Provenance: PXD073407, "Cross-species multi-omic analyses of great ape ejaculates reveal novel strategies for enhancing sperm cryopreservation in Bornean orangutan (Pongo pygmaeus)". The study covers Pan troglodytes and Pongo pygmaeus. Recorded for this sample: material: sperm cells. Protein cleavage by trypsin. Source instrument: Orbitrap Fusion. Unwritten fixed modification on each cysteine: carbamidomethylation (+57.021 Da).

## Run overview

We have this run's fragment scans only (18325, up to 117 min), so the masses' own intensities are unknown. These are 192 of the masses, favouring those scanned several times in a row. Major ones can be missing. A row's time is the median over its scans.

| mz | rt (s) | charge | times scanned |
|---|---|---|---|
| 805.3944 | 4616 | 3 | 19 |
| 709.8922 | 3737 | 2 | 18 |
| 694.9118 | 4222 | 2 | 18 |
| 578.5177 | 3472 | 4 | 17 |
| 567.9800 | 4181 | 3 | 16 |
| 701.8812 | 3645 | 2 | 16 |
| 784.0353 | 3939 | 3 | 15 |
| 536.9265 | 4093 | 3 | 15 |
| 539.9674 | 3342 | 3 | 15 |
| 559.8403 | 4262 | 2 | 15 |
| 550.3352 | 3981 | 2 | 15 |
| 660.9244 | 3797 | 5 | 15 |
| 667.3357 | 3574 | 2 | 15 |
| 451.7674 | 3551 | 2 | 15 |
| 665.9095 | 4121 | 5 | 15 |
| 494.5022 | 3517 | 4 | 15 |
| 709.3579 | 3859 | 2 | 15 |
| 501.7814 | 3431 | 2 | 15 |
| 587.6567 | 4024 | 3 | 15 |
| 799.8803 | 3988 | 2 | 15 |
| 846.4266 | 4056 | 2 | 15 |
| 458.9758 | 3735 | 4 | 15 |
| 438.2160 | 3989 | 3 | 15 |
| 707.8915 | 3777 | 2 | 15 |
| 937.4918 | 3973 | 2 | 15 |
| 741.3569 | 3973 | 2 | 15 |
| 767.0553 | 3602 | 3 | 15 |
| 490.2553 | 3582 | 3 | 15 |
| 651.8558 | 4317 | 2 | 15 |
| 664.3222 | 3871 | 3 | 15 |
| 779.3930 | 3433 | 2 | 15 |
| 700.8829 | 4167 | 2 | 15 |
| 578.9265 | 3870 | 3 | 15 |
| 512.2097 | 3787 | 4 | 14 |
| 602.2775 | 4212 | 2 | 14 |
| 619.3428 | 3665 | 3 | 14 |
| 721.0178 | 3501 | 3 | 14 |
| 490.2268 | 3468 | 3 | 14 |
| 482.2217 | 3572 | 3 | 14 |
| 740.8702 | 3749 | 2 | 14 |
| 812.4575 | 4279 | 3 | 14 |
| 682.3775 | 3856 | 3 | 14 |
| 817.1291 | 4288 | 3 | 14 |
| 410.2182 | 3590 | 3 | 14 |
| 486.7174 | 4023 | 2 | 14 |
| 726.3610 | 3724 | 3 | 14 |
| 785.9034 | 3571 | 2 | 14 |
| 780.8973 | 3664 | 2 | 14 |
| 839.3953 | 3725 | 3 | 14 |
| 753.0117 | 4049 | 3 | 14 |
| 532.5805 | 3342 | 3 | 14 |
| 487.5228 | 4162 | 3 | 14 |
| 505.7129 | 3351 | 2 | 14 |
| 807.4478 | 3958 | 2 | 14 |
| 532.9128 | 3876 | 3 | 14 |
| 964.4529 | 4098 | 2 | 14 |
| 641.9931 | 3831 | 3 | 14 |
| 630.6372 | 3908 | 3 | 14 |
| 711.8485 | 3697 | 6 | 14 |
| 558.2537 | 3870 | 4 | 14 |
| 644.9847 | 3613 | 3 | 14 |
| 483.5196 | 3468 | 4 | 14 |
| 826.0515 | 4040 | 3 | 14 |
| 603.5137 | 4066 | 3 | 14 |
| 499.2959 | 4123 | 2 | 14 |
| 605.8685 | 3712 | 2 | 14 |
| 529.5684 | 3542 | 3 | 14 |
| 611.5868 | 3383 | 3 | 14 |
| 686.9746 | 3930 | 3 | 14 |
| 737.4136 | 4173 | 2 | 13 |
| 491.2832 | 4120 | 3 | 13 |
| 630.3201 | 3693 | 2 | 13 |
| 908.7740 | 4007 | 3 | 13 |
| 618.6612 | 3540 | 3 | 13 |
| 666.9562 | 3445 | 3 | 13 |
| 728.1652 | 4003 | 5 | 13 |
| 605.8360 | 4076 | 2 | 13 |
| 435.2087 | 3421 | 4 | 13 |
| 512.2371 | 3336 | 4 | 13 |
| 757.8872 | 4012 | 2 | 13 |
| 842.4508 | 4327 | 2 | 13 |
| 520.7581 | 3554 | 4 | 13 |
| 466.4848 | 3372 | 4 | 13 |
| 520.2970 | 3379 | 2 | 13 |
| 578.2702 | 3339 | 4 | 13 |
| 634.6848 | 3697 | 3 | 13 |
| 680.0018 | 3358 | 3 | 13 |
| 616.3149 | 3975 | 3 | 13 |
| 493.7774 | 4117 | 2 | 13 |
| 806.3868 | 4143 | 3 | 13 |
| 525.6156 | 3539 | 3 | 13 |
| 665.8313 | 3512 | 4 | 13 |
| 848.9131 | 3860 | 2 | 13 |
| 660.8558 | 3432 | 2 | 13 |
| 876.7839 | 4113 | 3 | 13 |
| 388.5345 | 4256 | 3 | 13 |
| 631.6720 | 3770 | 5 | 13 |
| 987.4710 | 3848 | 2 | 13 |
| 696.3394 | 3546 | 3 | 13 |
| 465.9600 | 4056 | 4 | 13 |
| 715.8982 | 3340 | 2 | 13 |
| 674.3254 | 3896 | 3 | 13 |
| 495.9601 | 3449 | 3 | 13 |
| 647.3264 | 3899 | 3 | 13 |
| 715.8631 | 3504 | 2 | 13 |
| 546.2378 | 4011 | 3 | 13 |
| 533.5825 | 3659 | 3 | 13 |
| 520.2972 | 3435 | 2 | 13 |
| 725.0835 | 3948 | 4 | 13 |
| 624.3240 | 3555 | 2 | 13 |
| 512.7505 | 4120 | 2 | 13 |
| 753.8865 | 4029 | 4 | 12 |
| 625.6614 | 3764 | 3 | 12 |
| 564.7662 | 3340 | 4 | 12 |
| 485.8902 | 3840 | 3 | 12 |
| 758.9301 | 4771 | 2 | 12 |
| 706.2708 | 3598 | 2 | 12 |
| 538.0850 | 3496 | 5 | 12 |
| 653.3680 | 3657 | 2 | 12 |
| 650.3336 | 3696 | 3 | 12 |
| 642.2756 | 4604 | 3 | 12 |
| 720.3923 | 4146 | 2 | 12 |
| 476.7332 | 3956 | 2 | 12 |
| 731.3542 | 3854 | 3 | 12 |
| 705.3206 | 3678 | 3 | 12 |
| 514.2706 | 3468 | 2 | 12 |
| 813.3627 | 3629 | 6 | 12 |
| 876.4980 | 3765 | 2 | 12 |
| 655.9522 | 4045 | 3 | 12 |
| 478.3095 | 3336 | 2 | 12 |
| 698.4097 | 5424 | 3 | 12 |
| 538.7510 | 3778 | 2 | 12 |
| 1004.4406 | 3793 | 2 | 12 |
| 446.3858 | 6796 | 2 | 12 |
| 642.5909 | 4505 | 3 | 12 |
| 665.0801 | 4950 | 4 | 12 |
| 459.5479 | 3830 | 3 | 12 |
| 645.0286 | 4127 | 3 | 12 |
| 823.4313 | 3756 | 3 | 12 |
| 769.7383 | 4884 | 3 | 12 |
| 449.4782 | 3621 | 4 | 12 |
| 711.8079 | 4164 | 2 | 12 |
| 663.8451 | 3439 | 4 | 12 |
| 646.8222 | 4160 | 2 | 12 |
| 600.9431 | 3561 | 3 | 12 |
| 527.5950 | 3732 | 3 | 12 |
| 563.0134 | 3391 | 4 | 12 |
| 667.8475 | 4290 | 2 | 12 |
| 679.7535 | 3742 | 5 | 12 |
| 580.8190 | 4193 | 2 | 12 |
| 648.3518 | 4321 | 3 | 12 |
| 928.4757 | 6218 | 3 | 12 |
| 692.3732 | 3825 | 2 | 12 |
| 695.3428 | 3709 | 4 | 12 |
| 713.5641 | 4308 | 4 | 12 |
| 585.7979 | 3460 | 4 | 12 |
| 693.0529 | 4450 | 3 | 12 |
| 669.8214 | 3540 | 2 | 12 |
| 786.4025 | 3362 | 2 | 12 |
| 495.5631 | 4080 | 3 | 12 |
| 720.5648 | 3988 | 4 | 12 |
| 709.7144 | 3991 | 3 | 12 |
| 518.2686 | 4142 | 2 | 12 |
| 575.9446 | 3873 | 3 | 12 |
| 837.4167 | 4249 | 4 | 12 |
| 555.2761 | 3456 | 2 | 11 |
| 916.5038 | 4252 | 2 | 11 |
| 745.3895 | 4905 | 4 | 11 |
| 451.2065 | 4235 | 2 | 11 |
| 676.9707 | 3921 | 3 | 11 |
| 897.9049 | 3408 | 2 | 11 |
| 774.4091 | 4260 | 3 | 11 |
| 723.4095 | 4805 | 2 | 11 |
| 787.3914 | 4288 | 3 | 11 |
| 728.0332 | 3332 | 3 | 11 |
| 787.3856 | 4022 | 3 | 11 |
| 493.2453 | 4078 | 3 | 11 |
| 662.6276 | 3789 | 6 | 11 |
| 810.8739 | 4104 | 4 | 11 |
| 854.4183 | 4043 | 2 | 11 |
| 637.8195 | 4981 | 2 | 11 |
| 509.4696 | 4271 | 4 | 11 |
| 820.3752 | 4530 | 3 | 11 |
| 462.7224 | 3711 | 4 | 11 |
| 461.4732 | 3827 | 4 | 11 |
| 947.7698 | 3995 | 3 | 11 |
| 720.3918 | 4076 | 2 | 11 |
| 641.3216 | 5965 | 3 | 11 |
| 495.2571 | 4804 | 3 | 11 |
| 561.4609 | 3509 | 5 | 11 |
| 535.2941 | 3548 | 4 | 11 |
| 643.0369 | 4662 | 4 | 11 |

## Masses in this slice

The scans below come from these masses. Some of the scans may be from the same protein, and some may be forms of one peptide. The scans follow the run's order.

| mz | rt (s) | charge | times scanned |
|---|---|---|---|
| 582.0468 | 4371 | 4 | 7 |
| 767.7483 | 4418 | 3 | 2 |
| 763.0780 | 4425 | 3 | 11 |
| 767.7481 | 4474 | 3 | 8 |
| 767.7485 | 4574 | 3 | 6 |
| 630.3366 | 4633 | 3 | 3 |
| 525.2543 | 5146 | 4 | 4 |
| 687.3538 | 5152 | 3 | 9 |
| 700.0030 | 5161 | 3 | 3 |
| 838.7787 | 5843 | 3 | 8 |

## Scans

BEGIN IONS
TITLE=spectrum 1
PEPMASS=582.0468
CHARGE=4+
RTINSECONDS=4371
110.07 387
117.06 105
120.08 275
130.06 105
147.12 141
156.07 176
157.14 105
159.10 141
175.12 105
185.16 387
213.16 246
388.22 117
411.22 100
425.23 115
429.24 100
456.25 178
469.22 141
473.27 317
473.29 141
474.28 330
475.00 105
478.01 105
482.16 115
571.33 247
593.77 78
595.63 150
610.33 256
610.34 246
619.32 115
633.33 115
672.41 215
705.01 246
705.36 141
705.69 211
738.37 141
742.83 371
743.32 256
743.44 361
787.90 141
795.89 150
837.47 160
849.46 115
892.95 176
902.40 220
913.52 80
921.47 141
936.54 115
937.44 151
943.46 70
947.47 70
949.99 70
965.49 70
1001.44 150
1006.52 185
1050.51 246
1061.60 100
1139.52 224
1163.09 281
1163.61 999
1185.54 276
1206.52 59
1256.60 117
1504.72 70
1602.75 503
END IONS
Ranking: {"LVTDLPNVQEEIVNIHNALR with a calcium ion in place of two protons (+37.947 Da) (unlocalised)": 0.40}
Source protein: CRISP1 isoform 2 (CRISP1, A0A6D2X370), if the peptide is right
Peak labels: 175.12 y1; 473.27 y4; 610.34 y5; 837.47 y7; 936.54 y8; 1006.52 y17++; 705.01 y18+++; 213.16 b2; 1602.75 b14; 456.25 y4-NH3; 1001.44 b9-NH3; 185.16 a2; 1163.09 precursor++; 110.07 imm(H)

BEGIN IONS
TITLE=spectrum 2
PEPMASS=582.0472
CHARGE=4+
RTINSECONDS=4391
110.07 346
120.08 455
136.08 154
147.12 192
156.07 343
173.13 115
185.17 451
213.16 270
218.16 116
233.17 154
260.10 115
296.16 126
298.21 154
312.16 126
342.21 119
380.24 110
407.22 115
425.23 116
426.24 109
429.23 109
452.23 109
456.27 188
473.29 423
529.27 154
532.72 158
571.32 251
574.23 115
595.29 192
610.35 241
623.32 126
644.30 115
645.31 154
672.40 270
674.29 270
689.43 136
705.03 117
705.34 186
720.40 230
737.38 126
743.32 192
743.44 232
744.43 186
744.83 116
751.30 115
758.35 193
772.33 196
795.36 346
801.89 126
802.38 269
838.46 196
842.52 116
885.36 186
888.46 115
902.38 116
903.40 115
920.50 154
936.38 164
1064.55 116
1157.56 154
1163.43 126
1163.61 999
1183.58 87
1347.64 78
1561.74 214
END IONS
Ranking: {"LVTDLPNVQEEIVNIHNALR, carrying a potassium ion in place of a proton (+37.956 Da) at an undetermined site": 0.40}
Source protein: CRISP1 isoform 2 (CRISP1, A0A6D2X370), if the peptide is right
Peak labels: 473.29 y4; 610.35 y5; 737.38 y12++; 595.29 y15+++; 705.03 y18+++; 213.16 b2; 429.23 b4; 185.17 a2; 110.07 imm(H)

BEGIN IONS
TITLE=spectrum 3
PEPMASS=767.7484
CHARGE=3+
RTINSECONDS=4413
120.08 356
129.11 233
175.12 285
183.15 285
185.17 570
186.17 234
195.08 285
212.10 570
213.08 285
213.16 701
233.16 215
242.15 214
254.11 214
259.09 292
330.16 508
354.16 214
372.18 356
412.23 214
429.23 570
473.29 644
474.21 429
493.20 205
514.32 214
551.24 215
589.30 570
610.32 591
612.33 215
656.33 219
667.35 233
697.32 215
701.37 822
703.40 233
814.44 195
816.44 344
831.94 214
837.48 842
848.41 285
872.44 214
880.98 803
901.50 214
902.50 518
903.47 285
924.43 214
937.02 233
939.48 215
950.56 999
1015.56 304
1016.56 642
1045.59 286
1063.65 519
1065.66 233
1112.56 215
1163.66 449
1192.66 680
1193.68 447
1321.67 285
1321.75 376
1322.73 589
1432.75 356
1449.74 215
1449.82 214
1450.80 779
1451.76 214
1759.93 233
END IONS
Ranking: no reliable match

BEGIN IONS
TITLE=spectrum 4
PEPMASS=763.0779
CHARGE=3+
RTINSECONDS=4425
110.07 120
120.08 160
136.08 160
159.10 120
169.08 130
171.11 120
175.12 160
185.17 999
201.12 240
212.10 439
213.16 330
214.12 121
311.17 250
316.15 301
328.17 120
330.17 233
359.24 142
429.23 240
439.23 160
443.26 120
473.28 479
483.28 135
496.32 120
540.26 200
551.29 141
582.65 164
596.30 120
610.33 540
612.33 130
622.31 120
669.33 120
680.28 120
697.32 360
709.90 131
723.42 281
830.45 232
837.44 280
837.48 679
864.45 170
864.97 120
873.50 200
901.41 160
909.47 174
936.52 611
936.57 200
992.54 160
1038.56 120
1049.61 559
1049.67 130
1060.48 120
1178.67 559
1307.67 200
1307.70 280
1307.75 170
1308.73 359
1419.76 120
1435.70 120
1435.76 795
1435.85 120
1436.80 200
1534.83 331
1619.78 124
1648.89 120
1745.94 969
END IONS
Ranking: {"LVTDLPNVQEEIVNIHNALR": 0.99}
Source protein: CRISP1 isoform 2 (CRISP1, A0A6D2X370)
Peak labels: 175.12 y1; 359.24 y3; 473.28 y4; 610.33 y5; 723.42 y6; 837.48 y7; 1049.61 y9; 1178.67 y10; 1307.70 y11; 1435.76 y12; 1534.83 y13; 1648.89 y14; 1745.94 y15; 213.16 b2; 429.23 b4; 864.45 y15-H2O++; 864.97 y15-NH3++; 185.17 a2; 201.12 int(VT); 212.10 int(PN); 214.12 int(NV); 311.17 int(PNV); 316.15 int(VTD); 330.17 int(TDL); 439.23 int(PNVQ); 110.07 imm(H)

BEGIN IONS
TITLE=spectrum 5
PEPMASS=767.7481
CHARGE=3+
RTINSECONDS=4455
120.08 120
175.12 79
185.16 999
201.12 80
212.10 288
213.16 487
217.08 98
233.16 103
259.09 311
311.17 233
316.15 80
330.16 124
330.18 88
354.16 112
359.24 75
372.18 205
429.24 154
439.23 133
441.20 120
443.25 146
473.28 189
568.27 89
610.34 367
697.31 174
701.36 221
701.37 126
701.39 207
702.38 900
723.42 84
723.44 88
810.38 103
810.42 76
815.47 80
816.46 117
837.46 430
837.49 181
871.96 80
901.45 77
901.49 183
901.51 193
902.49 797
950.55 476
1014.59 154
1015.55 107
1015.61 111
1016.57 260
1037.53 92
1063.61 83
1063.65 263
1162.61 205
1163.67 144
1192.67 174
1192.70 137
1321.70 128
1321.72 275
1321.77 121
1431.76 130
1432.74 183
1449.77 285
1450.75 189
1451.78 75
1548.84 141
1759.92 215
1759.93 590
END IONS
Ranking: no reliable match

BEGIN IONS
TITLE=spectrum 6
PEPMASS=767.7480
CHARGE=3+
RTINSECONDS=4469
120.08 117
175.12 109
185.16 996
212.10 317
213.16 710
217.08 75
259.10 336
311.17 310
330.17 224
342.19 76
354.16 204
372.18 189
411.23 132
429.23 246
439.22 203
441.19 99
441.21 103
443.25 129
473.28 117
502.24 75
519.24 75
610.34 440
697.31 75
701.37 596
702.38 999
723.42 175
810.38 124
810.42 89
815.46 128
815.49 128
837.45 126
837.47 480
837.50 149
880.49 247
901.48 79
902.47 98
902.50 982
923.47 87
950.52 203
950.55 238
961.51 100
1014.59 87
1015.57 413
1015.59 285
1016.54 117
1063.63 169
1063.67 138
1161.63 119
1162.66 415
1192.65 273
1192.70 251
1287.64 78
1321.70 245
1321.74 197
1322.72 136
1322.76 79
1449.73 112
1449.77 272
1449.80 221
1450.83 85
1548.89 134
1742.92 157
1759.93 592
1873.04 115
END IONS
Ranking: not identified

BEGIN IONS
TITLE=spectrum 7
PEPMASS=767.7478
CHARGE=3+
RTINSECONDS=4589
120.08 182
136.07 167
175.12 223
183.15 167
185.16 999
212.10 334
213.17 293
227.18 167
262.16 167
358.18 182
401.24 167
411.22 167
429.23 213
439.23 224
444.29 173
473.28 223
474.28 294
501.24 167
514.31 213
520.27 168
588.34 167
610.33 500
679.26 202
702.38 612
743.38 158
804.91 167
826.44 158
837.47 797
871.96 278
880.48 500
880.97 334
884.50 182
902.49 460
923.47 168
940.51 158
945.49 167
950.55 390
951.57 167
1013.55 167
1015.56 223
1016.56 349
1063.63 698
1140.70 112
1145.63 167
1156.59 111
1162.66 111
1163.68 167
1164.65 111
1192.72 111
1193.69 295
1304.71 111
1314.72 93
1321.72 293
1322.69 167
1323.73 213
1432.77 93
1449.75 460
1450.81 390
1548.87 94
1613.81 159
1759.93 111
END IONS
Ranking: unidentified

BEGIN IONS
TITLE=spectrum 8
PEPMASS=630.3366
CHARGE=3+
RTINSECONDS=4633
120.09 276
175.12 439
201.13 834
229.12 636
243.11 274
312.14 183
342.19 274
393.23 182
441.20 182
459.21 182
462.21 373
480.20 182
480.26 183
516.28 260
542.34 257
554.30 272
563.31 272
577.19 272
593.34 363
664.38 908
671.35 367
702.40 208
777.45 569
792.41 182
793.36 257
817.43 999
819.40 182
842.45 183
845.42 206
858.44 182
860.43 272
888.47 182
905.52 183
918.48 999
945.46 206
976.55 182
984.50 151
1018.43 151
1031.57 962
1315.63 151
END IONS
Ranking: {"ESLEIVNQAQLALSFAR": 0.99}
Source protein: F-actin-capping protein subunit alpha (CAPZA3, G2HI32)
Peak labels: 175.12 y1; 393.23 y3; 480.26 y4; 593.34 y5; 664.38 y6; 777.45 y7; 905.52 y8; 976.55 y9; 459.21 b4; 984.50 b9; 441.20 b4-H2O

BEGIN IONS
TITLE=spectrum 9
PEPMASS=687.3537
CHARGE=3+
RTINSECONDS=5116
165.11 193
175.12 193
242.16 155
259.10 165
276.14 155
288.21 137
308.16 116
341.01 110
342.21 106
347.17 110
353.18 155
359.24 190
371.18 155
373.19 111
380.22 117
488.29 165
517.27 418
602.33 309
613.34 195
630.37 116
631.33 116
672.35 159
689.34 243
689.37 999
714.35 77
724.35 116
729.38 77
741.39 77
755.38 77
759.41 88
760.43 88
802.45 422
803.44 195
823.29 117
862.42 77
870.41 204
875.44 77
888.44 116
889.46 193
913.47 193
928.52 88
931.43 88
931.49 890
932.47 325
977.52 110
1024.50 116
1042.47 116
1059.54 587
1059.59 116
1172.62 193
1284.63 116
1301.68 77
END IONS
Ranking: {"FQAAVLEELQELSNEALR": 0.99}
Source protein: F-actin-capping protein subunit alpha (CAPZA3, G2HI32)
Peak labels: 175.12 y1; 288.21 y2; 359.24 y3; 602.33 y5; 689.37 y6; 802.45 y7; 931.49 y8; 1059.54 y9; 1172.62 y10; 1301.68 y11; 276.14 b2; 347.17 b3; 517.27 b5; 630.37 b6; 759.41 b7; 888.44 b8; 342.21 y3-NH3; 913.47 y8-H2O; 1284.63 y11-NH3; 259.10 b2-NH3; 613.34 b6-NH3; 741.39 b7-H2O

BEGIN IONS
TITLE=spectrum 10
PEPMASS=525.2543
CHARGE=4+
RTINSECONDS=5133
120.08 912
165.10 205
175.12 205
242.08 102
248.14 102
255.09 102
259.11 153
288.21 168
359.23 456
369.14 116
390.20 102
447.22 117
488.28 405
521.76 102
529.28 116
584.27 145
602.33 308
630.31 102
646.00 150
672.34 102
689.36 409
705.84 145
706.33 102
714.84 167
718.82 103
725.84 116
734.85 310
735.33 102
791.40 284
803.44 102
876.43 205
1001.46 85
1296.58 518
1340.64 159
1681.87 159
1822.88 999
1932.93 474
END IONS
Ranking: {"FQAAVLEELQELSNEALR with a calcium ion in place of two protons (+37.947 Da) (unlocalised)": 0.40}
Source protein: F-actin-capping protein subunit alpha (CAPZA3, G2HI32), if the peptide is right
Peak labels: 175.12 y1; 359.23 y3; 488.28 y4; 602.33 y5; 689.36 y6; 876.43 y15++; 1822.88 y16; 1296.58 b11; 672.34 y6-NH3; 521.76 y9-NH3++; 1932.93 y17-H2O; 259.11 b2-NH3; 248.14 a2; 120.08 imm(F)

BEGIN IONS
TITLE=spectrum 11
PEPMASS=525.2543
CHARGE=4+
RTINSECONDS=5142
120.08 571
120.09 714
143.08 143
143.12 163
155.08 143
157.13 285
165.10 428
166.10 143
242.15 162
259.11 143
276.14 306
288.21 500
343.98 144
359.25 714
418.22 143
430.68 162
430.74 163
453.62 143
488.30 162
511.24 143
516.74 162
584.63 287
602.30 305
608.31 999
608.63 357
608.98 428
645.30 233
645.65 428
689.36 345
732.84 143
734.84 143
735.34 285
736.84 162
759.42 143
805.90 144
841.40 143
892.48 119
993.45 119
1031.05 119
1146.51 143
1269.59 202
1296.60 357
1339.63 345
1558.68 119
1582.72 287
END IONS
Ranking: {"FQAAVLEELQELSNEALR, carrying a calcium ion in place of two protons (+37.947 Da) at an undetermined site": 0.40}
Source protein: F-actin-capping protein subunit alpha (CAPZA3, G2HI32), if the peptide is right
Peak labels: 359.25 y3; 689.36 y6; 1339.63 y11; 734.84 y12++; 276.14 b2; 418.22 b4; 759.42 b7; 1296.60 b11; 259.11 b2-NH3

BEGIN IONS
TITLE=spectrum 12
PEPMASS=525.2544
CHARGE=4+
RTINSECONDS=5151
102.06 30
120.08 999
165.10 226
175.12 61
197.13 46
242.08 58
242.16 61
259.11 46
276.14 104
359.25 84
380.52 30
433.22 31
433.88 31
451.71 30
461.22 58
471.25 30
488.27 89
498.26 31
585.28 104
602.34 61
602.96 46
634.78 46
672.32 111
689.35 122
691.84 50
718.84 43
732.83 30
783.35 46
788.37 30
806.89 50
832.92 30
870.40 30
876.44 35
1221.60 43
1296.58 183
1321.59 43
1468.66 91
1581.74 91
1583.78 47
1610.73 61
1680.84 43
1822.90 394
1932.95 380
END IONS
Compared with scan 9, the neutral mass is about 37.95 Da heavier. Shared peaks include that scan's b2, y1, y3, y5 and y6.
Ranking: {"FQAAVLEELQELSNEALR and a calcium ion in place of two protons (+37.947 Da), position not fixed by the fragments": 0.90}
Source protein: F-actin-capping protein subunit alpha (CAPZA3, G2HI32)
Peak labels: 175.12 y1; 359.25 y3; 602.34 y5; 689.35 y6; 1468.66 y12; 1581.74 y13; 1680.84 y14; 876.44 y15++; 1822.90 y16; 276.14 b2; 1296.58 b11; 1610.73 b14; 471.25 y4-NH3; 672.32 y6-NH3; 1932.95 y17-H2O; 259.11 b2-NH3; 102.06 imm(E); 120.08 imm(F)

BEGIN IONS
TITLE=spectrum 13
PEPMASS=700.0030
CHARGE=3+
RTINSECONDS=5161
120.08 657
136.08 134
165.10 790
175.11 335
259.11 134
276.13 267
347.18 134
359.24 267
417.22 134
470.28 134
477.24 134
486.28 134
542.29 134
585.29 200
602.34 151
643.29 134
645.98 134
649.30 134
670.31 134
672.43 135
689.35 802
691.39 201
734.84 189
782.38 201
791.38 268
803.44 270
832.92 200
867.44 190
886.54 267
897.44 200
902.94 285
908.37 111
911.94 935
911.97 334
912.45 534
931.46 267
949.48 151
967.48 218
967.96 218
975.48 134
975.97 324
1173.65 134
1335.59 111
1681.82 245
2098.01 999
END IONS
Ranking: {"FQAAVLEELQELSNEALR plus a calcium ion in place of two protons (+37.947 Da), site not determined": 0.40}
Source protein: F-actin-capping protein subunit alpha (CAPZA3, G2HI32), if the peptide is right
Peak labels: 359.24 y3; 689.35 y6; 670.31 y11++; 734.84 y12++; 791.38 y13++; 911.94 y16++; 975.97 y17++; 276.13 b2; 470.28 y4-H2O; 585.29 y5-NH3; 782.38 y13-H2O++; 867.44 y15-H2O++; 902.94 y16-H2O++; 967.48 y17-NH3++; 259.11 b2-NH3; 908.37 b8-H2O; 2098.01 precursor; 120.08 imm(F)

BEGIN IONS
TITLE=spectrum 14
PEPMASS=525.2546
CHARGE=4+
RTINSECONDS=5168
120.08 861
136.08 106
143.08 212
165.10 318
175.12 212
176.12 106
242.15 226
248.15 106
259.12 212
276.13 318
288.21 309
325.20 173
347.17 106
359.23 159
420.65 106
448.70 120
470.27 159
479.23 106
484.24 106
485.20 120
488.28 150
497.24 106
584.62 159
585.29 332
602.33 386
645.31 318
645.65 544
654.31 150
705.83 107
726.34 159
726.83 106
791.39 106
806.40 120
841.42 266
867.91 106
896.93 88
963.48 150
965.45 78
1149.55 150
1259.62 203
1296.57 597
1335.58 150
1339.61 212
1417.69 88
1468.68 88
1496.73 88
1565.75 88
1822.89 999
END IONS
Relative to scan 9, this peptide measures about 37.95 Da heavier. Recurring here: that scan's b2, b3, y1, y3 and y5. Moved by the same mass: that scan's y11 to 1339.61.
Ranking: {"FQAAVLEELQELSNEALR plus a potassium ion in place of a proton (+37.956 Da), site not determined": 0.90}
Source protein: F-actin-capping protein subunit alpha (CAPZA3, G2HI32)
Peak labels: 175.12 y1; 359.23 y3; 488.28 y4; 602.33 y5; 1339.61 y11; 1468.68 y12; 791.39 y13++; 1822.89 y16; 276.13 b2; 347.17 b3; 1296.57 b11; 470.27 y4-H2O; 585.29 y5-NH3; 867.91 y15-NH3++; 1149.55 b10-H2O; 242.15 int(LQ); 120.08 imm(F)

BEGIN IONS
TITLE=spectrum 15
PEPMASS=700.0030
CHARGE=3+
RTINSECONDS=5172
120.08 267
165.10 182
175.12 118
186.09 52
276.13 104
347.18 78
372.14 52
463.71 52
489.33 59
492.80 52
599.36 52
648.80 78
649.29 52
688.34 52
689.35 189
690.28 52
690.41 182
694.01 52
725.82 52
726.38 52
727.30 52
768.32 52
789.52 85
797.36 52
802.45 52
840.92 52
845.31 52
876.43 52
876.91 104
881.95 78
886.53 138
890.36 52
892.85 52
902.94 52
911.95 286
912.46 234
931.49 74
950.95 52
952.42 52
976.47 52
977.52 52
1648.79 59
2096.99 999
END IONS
Ranking: {"FQAAVLEELQELSNEALR, carrying a calcium ion in place of two protons (+37.947 Da) at an undetermined site": 0.40}
Source protein: F-actin-capping protein subunit alpha (CAPZA3, G2HI32), if the peptide is right
Peak labels: 175.12 y1; 689.35 y6; 802.45 y7; 931.49 y8; 840.92 y14++; 876.43 y15++; 911.95 y16++; 276.13 b2; 797.36 b7; 725.82 y12-H2O++; 902.94 y16-H2O++; 694.01 precursor-H2O+++; 120.08 imm(F)

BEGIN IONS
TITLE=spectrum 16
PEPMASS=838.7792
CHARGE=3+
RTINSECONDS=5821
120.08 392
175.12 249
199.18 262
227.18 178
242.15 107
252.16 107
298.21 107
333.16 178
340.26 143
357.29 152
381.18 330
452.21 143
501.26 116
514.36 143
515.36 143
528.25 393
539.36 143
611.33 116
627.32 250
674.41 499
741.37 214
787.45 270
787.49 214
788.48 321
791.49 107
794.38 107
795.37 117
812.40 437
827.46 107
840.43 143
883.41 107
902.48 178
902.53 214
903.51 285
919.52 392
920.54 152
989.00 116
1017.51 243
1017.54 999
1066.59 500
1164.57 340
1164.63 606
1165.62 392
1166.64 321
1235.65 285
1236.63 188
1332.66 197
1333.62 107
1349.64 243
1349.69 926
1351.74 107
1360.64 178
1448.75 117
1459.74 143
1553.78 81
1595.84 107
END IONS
Ranking: {"LLLQAPPGEFVNAFDDLCLLIR": 0.99}
Source protein: F-actin-capping protein subunit alpha (CAPZA3, G2HI32)
Peak labels: 175.12 y1; 514.36 y4; 674.41 y5; 787.49 y6; 902.53 y7; 1017.54 y8; 1235.65 y10; 1349.69 y11; 1448.75 y12; 1595.84 y13; 227.18 b2; 340.26 b3; 539.36 b5; 919.52 b9; 1066.59 b10; 1332.66 y11-NH3; 902.48 b9-NH3; 199.18 a2; 242.15 int(LQ); 333.16 int(NAF); 381.18 int(PPGE); 528.25 int(PPGEF); 627.32 int(PPGEFV); 120.08 imm(F)

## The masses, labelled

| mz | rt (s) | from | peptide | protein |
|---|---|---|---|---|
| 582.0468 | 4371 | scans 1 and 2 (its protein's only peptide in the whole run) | LVTDLPNVQEEIVNIHNALR plus a calcium ion in place of two protons (+37.947 Da), site not determined (only a guess) | CRISP1, if the peptide is right (rests on one peptide) |
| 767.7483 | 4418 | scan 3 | unassigned | - |
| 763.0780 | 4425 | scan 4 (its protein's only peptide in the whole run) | LVTDLPNVQEEIVNIHNALR | CRISP1 (rests on one peptide) |
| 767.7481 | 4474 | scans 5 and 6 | unassigned | - |
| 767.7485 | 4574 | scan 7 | unassigned | - |
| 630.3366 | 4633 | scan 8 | ESLEIVNQAQLALSFAR | CAPZA3 |
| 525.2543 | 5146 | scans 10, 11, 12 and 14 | FQAAVLEELQELSNEALR and a calcium ion in place of two protons (+37.947 Da), position not fixed by the fragments | CAPZA3 |
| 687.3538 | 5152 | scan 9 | FQAAVLEELQELSNEALR | CAPZA3 |
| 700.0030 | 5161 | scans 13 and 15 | FQAAVLEELQELSNEALR with a calcium ion in place of two protons (+37.947 Da); the site is not settled (only a guess) | CAPZA3, if the peptide is right |
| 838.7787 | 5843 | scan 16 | LLLQAPPGEFVNAFDDLCLLIR | CAPZA3 |

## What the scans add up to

- Scans 8, 9, 12, 14 and 16: 3 peptides of F-actin-capping protein subunit alpha (CAPZA3, G2HI32). These scans cover residues 18-39, 211-227 and 236-253 of its 299 residues. Scans 10, 11, 13 and 15 may belong here too.